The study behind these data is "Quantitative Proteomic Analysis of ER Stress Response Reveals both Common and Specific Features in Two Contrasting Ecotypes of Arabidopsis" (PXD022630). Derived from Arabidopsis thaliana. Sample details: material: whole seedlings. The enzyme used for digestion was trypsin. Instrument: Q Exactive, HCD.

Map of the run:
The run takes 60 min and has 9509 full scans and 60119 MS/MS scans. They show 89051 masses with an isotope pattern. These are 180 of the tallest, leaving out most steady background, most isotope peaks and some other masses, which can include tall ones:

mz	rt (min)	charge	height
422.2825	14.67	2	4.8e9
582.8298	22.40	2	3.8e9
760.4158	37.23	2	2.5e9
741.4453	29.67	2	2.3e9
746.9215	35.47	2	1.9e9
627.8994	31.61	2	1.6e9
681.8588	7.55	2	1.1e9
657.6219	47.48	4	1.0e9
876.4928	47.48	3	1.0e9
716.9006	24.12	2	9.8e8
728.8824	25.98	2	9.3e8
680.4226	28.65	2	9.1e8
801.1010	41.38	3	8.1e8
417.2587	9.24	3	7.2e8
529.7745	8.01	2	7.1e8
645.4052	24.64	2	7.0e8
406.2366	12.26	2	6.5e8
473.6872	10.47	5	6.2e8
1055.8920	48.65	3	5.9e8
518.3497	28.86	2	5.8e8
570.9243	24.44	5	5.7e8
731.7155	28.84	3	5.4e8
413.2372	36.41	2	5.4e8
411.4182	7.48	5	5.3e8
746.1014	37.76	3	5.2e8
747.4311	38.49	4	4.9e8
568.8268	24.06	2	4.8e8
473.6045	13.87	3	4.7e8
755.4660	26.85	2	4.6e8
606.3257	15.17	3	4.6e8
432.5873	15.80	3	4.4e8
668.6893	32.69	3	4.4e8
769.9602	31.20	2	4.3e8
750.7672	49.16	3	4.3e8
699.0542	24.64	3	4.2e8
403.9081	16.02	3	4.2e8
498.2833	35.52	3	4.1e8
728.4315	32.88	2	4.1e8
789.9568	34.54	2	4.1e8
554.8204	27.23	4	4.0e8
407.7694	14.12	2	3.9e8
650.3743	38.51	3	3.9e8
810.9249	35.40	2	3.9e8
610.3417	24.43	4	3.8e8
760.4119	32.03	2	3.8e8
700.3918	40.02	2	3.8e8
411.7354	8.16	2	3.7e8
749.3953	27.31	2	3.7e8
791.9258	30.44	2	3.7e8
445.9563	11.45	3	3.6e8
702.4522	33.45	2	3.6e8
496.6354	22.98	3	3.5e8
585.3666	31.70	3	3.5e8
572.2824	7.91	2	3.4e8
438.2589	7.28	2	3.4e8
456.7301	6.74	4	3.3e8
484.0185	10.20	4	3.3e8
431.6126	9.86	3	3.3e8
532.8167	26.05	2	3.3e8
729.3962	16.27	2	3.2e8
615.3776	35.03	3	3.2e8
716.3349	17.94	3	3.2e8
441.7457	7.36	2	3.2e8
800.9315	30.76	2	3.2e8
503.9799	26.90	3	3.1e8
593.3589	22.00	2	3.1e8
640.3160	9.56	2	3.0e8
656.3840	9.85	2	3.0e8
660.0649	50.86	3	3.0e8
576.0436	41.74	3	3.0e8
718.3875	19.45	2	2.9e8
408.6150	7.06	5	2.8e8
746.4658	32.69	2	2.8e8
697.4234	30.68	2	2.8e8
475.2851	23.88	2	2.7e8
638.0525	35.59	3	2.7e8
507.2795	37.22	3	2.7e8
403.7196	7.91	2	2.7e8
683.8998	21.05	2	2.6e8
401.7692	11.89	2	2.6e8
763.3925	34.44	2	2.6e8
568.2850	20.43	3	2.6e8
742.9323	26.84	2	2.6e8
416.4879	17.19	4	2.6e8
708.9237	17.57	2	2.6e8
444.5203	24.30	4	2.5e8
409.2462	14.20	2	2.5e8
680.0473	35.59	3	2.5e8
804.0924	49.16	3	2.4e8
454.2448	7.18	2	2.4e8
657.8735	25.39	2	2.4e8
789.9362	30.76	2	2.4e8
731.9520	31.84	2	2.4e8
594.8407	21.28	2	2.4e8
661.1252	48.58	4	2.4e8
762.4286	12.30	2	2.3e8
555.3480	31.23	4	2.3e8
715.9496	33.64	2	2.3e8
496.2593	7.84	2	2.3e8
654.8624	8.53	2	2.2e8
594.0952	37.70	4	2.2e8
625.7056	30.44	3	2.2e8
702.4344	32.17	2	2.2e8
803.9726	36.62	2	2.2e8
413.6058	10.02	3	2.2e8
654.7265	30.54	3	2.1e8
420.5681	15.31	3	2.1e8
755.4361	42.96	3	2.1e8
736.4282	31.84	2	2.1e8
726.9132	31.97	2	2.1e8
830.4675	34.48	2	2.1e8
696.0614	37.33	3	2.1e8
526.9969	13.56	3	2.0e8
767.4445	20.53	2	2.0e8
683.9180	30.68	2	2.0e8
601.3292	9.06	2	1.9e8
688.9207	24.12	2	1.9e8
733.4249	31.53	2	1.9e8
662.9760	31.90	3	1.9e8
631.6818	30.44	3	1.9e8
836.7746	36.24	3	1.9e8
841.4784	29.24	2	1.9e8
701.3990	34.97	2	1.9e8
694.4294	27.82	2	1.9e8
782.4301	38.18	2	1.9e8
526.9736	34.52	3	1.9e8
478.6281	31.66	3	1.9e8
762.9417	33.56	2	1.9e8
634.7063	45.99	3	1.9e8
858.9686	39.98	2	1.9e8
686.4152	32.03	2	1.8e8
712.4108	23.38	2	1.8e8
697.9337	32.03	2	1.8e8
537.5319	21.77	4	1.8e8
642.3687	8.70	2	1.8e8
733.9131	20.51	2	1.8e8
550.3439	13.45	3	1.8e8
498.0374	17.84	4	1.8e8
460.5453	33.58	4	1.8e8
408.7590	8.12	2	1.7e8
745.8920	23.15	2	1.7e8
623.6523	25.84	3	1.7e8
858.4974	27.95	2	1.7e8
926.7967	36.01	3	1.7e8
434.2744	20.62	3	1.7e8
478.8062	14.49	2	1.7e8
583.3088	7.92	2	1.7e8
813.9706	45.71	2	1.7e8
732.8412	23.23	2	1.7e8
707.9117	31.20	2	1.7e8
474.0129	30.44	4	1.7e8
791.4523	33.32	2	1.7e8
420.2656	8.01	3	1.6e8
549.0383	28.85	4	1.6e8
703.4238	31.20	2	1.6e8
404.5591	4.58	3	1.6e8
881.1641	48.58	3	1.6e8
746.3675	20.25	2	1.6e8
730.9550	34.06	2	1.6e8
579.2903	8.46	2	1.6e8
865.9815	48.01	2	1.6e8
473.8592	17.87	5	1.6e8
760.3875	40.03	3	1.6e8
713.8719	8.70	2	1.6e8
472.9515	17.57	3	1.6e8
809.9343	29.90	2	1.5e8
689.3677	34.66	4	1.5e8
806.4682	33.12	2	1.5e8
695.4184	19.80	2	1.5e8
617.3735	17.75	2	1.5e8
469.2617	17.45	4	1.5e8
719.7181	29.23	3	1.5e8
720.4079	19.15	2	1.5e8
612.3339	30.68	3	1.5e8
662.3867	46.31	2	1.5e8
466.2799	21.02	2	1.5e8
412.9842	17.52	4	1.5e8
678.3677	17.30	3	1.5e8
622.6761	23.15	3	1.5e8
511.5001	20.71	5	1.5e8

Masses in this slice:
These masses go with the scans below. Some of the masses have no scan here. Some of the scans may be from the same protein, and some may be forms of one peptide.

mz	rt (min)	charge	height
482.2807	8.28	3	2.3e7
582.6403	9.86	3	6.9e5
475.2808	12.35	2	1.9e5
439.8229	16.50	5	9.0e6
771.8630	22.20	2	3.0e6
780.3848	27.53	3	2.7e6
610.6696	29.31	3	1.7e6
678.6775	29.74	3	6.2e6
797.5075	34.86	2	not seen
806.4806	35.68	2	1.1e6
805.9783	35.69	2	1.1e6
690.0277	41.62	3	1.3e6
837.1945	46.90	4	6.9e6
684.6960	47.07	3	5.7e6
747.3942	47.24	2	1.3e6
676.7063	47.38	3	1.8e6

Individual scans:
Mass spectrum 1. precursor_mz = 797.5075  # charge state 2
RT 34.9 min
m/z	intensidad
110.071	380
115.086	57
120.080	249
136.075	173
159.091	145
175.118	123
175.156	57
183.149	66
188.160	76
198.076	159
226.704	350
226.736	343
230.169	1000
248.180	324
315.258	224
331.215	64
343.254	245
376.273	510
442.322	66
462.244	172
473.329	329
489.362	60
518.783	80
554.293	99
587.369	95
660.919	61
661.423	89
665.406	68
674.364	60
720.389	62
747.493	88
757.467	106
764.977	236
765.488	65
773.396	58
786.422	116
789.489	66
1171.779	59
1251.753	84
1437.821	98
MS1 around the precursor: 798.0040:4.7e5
Top hit: [TMT6plex]-LPLNAVGINPK[TMT6plex]
Confidence: 85%
Protein: Threonylcarbamoyladenosine tRNA methylthiotransferase (AXX17_At1g66210, A0A178W906)
Peak labels:
cleaved tag 230.169
a1 315.258
b1 343.254
y1 376.273
y2 473.329
y3 587.369
y5 757.467
y10 1251.753

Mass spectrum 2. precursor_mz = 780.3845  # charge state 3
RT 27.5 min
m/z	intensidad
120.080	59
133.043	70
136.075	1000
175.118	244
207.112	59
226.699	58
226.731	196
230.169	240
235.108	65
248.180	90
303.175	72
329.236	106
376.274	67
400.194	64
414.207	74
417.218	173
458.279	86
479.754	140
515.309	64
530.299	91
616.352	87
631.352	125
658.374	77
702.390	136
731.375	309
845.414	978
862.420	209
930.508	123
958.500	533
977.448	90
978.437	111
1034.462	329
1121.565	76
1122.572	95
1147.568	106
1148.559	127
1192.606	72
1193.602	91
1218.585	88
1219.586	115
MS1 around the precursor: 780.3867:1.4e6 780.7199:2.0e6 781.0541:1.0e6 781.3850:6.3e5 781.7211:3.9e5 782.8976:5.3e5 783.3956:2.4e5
Top hit: [TMT6plex]-VEGTDNIYALGDC[Carbamidomethyl]ATINQR
Confidence: 99%
Protein: External alternative NAD(P)H-ubiquinone oxidoreductase B2, mitochondrial (NDB2, Q94BV7)
Peak labels:
Imm-C(cam) 133.043
Imm-Y 136.075
y1 175.118
YA-CO internal 207.112
cleaved tag 230.169
YA internal 235.108
y2 303.175
b1 329.236
y3-NH3 400.194
y3 417.218
b2 458.279
b3 515.309
y4 530.299
b4 616.352
y5 631.352
y6 702.390
b5 731.375
b6 845.414
y7 862.420
a7 930.508
b7 958.500
y8 977.448
y9 1034.462
b8 1121.565
b8+i 1122.572
y10 1147.568
y10+i 1148.559
b9 1192.606
b9+i 1193.602
y11 1218.585
y11+i 1219.586

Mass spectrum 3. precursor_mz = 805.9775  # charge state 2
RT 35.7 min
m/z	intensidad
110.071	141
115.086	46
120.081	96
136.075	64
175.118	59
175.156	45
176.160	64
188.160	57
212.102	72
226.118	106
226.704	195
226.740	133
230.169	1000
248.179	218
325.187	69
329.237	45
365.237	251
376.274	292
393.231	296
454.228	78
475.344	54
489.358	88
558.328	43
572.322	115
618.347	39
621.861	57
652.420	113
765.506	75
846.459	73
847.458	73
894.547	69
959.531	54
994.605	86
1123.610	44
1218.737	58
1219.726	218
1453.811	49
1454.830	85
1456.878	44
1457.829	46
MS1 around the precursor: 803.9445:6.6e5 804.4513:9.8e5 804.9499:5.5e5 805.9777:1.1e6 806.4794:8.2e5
Top hit: [TMT6plex]-YPQVELYLK[TMT6plex]
Confidence: 99%
Protein: External alternative NAD(P)H-ubiquinone oxidoreductase B2, mitochondrial (NDB2, Q94BV7) (or a close relative)
Peak labels:
Imm-Y 136.075
cleaved tag 230.169
PQV internal 325.187
a1 365.237
y1 376.274
b1 393.231
PQVE internal 454.228
y2 489.358
b3 618.347
y3 652.420
y4 765.506
b5 846.459
b5+i 847.458
y5 894.547
b6 959.531
y8 1218.737

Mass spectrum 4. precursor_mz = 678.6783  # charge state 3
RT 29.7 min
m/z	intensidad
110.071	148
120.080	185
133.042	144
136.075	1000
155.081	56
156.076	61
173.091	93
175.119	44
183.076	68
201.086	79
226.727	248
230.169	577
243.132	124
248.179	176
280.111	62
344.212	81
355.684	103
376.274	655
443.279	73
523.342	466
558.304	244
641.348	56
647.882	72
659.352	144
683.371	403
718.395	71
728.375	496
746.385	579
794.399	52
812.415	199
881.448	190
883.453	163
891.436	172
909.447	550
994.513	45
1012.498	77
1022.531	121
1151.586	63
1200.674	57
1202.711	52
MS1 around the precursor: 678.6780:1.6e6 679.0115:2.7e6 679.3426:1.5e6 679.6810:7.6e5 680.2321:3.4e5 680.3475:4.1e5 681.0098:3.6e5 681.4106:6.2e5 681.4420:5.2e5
Top hit: [TMT6plex]-NVDTSYLEAEC[Carbamidomethyl]FK[TMT6plex]
Confidence: 99%
Protein: External alternative NAD(P)H-ubiquinone oxidoreductase B2, mitochondrial (NDB2, Q94BV7)
Peak labels:
Imm-F 120.080
Imm-C(cam) 133.042
Imm-Y 136.075
EA-CO internal 173.091
EA-H2O internal 183.076
EA internal 201.086
cleaved tag 230.169
LE internal 243.132
b1 344.212
y1 376.274
b2 443.279
y2 523.342
b3 558.304
b4-H2O 641.348
b4 659.352
y3 683.371
a5 718.395
b5-H2O 728.375
b5 746.385
y4-H2O 794.399
y4 812.415
a6 881.448
y5 883.453
b6-H2O 891.436
b6 909.447
y6 1012.498
b7 1022.531

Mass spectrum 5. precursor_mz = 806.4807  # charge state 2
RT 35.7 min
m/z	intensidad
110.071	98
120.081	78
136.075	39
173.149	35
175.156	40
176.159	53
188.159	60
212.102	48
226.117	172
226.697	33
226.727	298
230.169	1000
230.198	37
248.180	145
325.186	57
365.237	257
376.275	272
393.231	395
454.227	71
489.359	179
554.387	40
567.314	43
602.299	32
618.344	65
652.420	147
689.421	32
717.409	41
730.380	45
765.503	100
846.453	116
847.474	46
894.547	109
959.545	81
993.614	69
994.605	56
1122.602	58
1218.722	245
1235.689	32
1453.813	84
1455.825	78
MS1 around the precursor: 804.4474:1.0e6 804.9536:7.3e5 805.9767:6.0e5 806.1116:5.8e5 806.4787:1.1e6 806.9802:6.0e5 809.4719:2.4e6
Top hit: [TMT6plex]-YPQVELYLK[TMT6plex] picked at isotope +1
Confidence: 99%
Protein: External alternative NAD(P)H-ubiquinone oxidoreductase B2, mitochondrial (NDB2, Q94BV7) (or a close relative)
Peak labels:
Imm-Y 136.075
PQ internal 226.117
cleaved tag 230.169
PQV internal 325.186
a1 365.237
y1 376.275
b1 393.231
PQVE internal 454.227
y2 489.359
PQVEL internal 567.314
b3 618.344
y3 652.420
a4 689.421
b4 717.409
PQVELY internal 730.380
y4 765.503
b5 846.453
y5 894.547
b6 959.545
y6 993.614
y6+i 994.605
b7 1122.602
y8 1218.722
b8 1235.689

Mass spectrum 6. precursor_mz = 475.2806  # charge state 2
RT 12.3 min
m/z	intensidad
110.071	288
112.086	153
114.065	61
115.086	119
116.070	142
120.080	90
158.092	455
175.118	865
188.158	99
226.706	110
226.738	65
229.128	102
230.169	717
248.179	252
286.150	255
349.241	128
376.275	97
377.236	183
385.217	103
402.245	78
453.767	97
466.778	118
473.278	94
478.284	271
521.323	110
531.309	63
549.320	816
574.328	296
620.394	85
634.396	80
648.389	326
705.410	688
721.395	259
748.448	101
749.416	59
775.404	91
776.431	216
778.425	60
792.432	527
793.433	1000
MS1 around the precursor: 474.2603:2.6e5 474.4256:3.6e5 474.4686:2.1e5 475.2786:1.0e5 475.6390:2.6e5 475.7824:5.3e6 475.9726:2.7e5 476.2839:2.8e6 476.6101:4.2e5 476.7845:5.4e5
Top hit: [TMT6plex]-FGGRGAR
Confidence: 70%
Protein: Small ribosomal subunit protein uS9z (RPS16A, Q9SK22) (or a close relative), if the peptide is right
Peak labels:
Imm-R-NH3 112.086
Imm-F 120.080
y1-NH3 158.092
y1 175.118
y2-NH3 229.128
cleaved tag 230.169
y3-NH3 286.150
a1 349.241
b1 377.236
precursor-NH3^2 466.778
b3-H2O 473.278
Likely co-fragmented peptide: [TMT6plex]-FTAVGAR (2+), giving y4 402.245, b2 478.284, b3 549.320, y6 574.328, b4 648.389, b5 705.410

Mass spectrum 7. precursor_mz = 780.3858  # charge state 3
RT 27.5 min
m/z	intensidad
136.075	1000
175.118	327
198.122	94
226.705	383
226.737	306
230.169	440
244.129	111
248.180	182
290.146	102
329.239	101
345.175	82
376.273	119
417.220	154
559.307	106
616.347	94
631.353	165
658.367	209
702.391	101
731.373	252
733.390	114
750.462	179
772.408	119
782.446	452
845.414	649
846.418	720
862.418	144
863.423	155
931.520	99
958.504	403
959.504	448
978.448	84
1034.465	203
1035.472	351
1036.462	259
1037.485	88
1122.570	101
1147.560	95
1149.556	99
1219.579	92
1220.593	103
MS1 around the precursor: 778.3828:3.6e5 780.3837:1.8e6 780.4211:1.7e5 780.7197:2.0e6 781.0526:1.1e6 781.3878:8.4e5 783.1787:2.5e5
Same precursor as scan 2 and at about the same time. Recurring here: scan 2's b7, y1, y3, y5, y6, y7, y9 and y10.
Top hit: [TMT6plex]-VEGTDNIYALGDC[Carbamidomethyl]ATINQR
Confidence: 99%
Protein: External alternative NAD(P)H-ubiquinone oxidoreductase B2, mitochondrial (NDB2, Q94BV7)
Peak labels:
Imm-Y 136.075
y1 175.118
cleaved tag 230.169
b1 329.239
y3 417.220
b4 616.347
y5 631.353
y6 702.391
b5 731.373
b6 845.414
y7 862.418
y7+i 863.423
b7 958.504
b7+i 959.504
y9 1034.465
y10 1147.560

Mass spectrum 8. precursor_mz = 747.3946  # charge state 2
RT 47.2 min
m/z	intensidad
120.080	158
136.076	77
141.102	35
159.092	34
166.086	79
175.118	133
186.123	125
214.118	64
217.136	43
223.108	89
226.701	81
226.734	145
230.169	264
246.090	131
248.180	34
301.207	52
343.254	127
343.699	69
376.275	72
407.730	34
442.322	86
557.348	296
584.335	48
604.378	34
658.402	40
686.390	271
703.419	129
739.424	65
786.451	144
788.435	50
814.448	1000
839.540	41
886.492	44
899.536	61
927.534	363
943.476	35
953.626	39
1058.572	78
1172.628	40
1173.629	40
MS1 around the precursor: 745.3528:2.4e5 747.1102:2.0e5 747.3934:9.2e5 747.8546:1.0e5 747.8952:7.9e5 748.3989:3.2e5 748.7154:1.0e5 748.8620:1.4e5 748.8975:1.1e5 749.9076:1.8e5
Top hit: [TMT6plex]-LVDEQIMNVGF
Confidence: 99%
Protein: Glutathione S-transferase U5 (GSTU5, P46421)
Peak labels:
Imm-F 120.080
y1 166.086
NV-CO internal 186.123
NV internal 214.118
y2 223.108
cleaved tag 230.169
MN internal 246.090
b1 343.254
b2 442.322
b3 557.348
a4 658.402
b4 686.390
a5 786.451
b5 814.448
a6 899.536
b6 927.534
b7 1058.572

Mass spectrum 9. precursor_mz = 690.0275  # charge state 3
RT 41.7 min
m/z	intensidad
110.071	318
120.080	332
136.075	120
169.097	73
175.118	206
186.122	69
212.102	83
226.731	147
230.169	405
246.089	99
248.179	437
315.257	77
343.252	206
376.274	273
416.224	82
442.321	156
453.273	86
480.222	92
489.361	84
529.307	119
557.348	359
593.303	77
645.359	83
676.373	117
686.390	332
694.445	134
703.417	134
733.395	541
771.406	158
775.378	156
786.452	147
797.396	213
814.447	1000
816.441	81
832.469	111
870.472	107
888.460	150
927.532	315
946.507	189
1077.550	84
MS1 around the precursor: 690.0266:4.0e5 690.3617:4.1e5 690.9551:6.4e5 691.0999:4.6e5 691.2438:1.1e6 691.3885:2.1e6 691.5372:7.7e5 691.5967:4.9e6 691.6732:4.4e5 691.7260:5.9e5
Compared with scan 8, the neutral mass is about 574.29 Da heavier. Recurring here: scan 8's b1, b2, b3, b4, b5 and b6. Shifted by that mass: that scan's y2 to 797.396 (y7 here).
Top hit: [TMT6plex]-LVDEQIMNVGFISM[Oxidation]AR
Confidence: 99%
Protein: Glutathione S-transferase U5 (GSTU5, P46421)
Peak labels:
Imm-F 120.080
y1 175.118
cleaved tag 230.169
MN internal 246.089
a1 315.257
b1 343.252
y4-CH4SO 416.224
b2 442.321
y4 480.222
y5-CH4SO 529.307
b3 557.348
y5 593.303
y6-CH4SO 676.373
b4 686.390
y7-CH4SO 733.395
a5 786.452
y7 797.396
b5 814.447
y8-CH4SO 832.469
b6 927.532
y9-CH4SO 946.507
y10-CH4SO 1077.550

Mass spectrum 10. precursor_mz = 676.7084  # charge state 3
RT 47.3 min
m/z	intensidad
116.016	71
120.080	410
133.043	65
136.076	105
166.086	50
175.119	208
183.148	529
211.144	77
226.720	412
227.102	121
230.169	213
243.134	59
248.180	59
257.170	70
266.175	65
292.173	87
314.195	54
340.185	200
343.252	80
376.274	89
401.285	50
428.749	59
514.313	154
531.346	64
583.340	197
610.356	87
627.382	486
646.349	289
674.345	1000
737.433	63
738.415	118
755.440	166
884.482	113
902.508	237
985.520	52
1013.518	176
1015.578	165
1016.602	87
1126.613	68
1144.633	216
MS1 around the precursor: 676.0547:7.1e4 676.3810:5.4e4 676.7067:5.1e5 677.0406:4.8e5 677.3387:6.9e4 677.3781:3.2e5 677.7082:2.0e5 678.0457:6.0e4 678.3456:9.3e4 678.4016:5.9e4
Top hit: [TMT6plex]-LNGC[Carbamidomethyl]PIELFQPEILR
Confidence: 99%
Protein: Small ribosomal subunit protein uS9z (RPS16A, Q9SK22) (or a close relative)
Peak labels:
Imm-F 120.080
Imm-C(cam) 133.043
y1 175.119
PI-CO internal 183.148
PI internal 211.144
PE internal 227.102
cleaved tag 230.169
IE internal 243.134
y5^2 314.195
PIE internal 340.185
b1 343.252
y3 401.285
b3 514.313
y5-NH3 610.356
y5 627.382
a4 646.349
b4 674.345
y6-H2O 737.433
y6-NH3 738.415
y6 755.440
b6 884.482
y7 902.508
a7 985.520
b7 1013.518
y8 1015.578
b8 1126.613
y9 1144.633

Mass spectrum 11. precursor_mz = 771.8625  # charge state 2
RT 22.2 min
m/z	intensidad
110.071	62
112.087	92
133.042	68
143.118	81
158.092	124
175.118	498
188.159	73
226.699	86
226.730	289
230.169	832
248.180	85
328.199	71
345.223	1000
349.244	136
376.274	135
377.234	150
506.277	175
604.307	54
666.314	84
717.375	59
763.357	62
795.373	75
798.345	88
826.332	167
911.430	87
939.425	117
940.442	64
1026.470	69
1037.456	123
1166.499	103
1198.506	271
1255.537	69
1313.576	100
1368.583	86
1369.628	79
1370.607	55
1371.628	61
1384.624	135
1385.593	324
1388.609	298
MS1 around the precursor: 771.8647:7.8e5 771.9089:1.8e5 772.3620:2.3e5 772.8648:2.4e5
Top hit: [TMT6plex]-FEC[Carbamidomethyl]C[Carbamidomethyl]LSGDGLR
Confidence: 99%
Protein: Serine/threonine protein phosphatase 2A 55 kDa regulatory subunit B beta isoform (PP2AB2, Q39247)
Peak labels:
Imm-R-NH3 112.087
Imm-C(cam) 133.042
y1-NH3 158.092
y1 175.118
cleaved tag 230.169
y3-NH3 328.199
y3 345.223
a1 349.244
b1 377.234
b2 506.277
y6 604.307
b3 666.314
y7 717.375
precursor-NH3^2 763.357
a4 798.345
b4 826.332
a5 911.430
b5 939.425
b5+i 940.442
b6 1026.470
y9 1037.456
y10 1166.499
b8 1198.506
b9 1255.537
b10 1368.583

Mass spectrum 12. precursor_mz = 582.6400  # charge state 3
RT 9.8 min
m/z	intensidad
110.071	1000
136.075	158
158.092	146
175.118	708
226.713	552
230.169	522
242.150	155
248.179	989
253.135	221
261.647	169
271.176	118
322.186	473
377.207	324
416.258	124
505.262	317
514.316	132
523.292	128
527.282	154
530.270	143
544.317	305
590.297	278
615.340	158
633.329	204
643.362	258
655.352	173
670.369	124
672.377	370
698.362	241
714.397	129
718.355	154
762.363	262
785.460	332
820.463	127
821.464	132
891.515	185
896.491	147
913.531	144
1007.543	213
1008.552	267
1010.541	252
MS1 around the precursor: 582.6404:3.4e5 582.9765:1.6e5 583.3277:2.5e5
Top hit: [TMT6plex]-M[Oxidation]QQEAQLQQQIR
Confidence: 99%
Protein: Uncharacterized protein At5g49220 (At5g49220, Q8VZK6)
Peak labels:
y1-NH3 158.092
y1 175.118
cleaved tag 230.169
y2-NH3 271.176
b1 377.207
y3 416.258
b2 505.262
y4-NH3 527.282
y4 544.317
b3 633.329
y5-NH3 655.352
y5 672.377
b4-CH4SO 698.362
b4 762.363
y6 785.460
y7-NH3 896.491
y7 913.531
b7-CH4SO 1010.541

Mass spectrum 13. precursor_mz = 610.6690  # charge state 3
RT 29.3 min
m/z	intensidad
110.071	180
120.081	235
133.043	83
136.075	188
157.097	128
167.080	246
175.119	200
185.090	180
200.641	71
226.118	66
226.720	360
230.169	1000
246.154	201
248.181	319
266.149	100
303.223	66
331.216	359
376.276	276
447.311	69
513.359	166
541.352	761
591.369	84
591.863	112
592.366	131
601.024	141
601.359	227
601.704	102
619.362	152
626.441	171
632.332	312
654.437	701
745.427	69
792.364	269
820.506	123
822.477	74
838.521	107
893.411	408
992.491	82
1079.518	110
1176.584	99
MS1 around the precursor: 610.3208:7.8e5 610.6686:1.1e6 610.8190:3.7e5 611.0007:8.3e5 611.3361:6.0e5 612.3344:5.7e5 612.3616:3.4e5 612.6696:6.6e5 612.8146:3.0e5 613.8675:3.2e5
Top hit: [TMT6plex]-TPLLPSVTC[Carbamidomethyl]GTVEAR
Confidence: 99%
Protein: External alternative NAD(P)H-ubiquinone oxidoreductase B2, mitochondrial (NDB2, Q94BV7) (or a close relative)
Peak labels:
Imm-C(cam) 133.043
PS-CO internal 157.097
PS-H2O internal 167.080
y1 175.119
PS internal 185.090
cleaved tag 230.169
y2 246.154
a1 303.223
b1 331.216
a3 513.359
b3 541.352
a4 626.441
y6 632.332
b4 654.437
y7 792.364
b6-H2O 820.506
b6 838.521
y8 893.411
y9 992.491
y10 1079.518

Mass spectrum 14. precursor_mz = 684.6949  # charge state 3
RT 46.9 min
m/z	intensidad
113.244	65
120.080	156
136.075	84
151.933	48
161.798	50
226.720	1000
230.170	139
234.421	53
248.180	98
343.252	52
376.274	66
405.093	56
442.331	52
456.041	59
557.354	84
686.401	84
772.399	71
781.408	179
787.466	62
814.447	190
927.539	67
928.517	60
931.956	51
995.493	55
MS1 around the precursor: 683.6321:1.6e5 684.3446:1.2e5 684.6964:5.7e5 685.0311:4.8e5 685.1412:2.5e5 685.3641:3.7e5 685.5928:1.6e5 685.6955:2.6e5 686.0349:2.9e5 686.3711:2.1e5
Relative to scan 9, this peptide measures about 16.00 Da lighter. Shared peaks include scan 9's b1, b2, b3, b4, b5 and b6. Moved by the same mass: that scan's y7 to 781.408.
Top hit: [TMT6plex]-LVDEQIMNVGFISMAR
Confidence: 90%
Protein: Glutathione S-transferase U5 (GSTU5, P46421)
Peak labels:
Imm-F 120.080
cleaved tag 230.170
b1 343.252
b2 442.331
b3 557.354
b4 686.401
y7 781.408
b5 814.447
b6 927.539

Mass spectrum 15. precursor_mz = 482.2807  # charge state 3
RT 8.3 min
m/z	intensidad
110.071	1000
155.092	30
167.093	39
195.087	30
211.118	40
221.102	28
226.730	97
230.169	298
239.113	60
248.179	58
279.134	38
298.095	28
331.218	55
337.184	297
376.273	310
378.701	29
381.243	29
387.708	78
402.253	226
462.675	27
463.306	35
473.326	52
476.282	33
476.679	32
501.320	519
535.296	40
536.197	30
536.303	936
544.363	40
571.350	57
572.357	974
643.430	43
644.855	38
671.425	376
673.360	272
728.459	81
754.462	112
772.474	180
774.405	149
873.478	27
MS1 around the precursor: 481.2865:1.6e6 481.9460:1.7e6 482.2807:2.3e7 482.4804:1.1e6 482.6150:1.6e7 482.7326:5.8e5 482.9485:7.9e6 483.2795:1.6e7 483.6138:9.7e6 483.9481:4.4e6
Top hit: [TMT6plex]-TAVAVTHC[Carbamidomethyl]K[TMT6plex]
Confidence: 99%
Protein: Small ribosomal subunit protein uS9z (RPS16A, Q9SK22) (or a close relative)
Peak labels:
Imm-H 110.071
TH-CO internal 211.118
TH-H2O internal 221.102
cleaved tag 230.169
TH internal 239.113
HC[Carbamidomethyl] internal 298.095
b1 331.218
y3^2 337.184
y1 376.273
y4-H2O^2 378.701
y4^2 387.708
b2 402.253
a3 473.326
precursor-H2O^3 476.282
b3 501.320
y2 536.303
a4 544.363
b4 572.357
a5 643.430
b5 671.425
y3 673.360
b6-H2O 754.462
b6 772.474
y4 774.405
y5 873.478

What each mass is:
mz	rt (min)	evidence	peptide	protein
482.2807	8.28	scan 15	[TMT6plex]-TAVAVTHC[Carbamidomethyl]K[TMT6plex]	RPS16A (or a close relative)
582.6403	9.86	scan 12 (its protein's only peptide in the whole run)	[TMT6plex]-M[Oxidation]QQEAQLQQQIR	Uncharacterized protein At5g49220 (Q8VZK6) (rests on one peptide)
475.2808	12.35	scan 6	[TMT6plex]-FGGRGAR (uncertain)	RPS16A (or a close relative), if the peptide is right
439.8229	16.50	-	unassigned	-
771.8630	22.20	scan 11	[TMT6plex]-FEC[Carbamidomethyl]C[Carbamidomethyl]LSGDGLR	PP2AB2
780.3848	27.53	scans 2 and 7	[TMT6plex]-VEGTDNIYALGDC[Carbamidomethyl]ATINQR	NDB2
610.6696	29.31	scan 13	[TMT6plex]-TPLLPSVTC[Carbamidomethyl]GTVEAR	NDB2 (or a close relative)
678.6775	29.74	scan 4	[TMT6plex]-NVDTSYLEAEC[Carbamidomethyl]FK[TMT6plex]	NDB2
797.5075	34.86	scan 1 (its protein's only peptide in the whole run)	[TMT6plex]-LPLNAVGINPK[TMT6plex]	Threonylcarbamoyladenosine tRNA methylthiotransferase (A0A178W906) (rests on one peptide)
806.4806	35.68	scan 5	[TMT6plex]-YPQVELYLK[TMT6plex] picked at isotope +1	NDB2 (or a close relative)
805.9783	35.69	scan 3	[TMT6plex]-YPQVELYLK[TMT6plex]	NDB2 (or a close relative)
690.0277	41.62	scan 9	[TMT6plex]-LVDEQIMNVGFISM[Oxidation]AR	GSTU5
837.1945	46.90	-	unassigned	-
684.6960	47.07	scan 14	[TMT6plex]-LVDEQIMNVGFISMAR	GSTU5
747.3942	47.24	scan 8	[TMT6plex]-LVDEQIMNVGF	GSTU5
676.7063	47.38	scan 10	[TMT6plex]-LNGC[Carbamidomethyl]PIELFQPEILR	RPS16A (or a close relative)

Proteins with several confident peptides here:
- Scans 2, 3, 4, 5, 7 and 13: 4 peptides of External alternative NAD(P)H-ubiquinone oxidoreductase B2, mitochondrial (NDB2, Q94BV7). These scans cover residues 96-110, 123-135, 360-378 and 415-423 of its 582 residues. 2 of the peptides could also come from a close relative.
- Scans 8, 9 and 14: 2 peptides of Glutathione S-transferase U5 (GSTU5, P46421). These scans cover residues 102-117 of its 224 residues.
- Scans 10 and 15: 2 peptides of Small ribosomal subunit protein uS9z (RPS16A, Q9SK22). These scans cover residues 18-26 and 34-48 of its 146 residues. Each could also come from a close relative. Scan 6 may belong here too.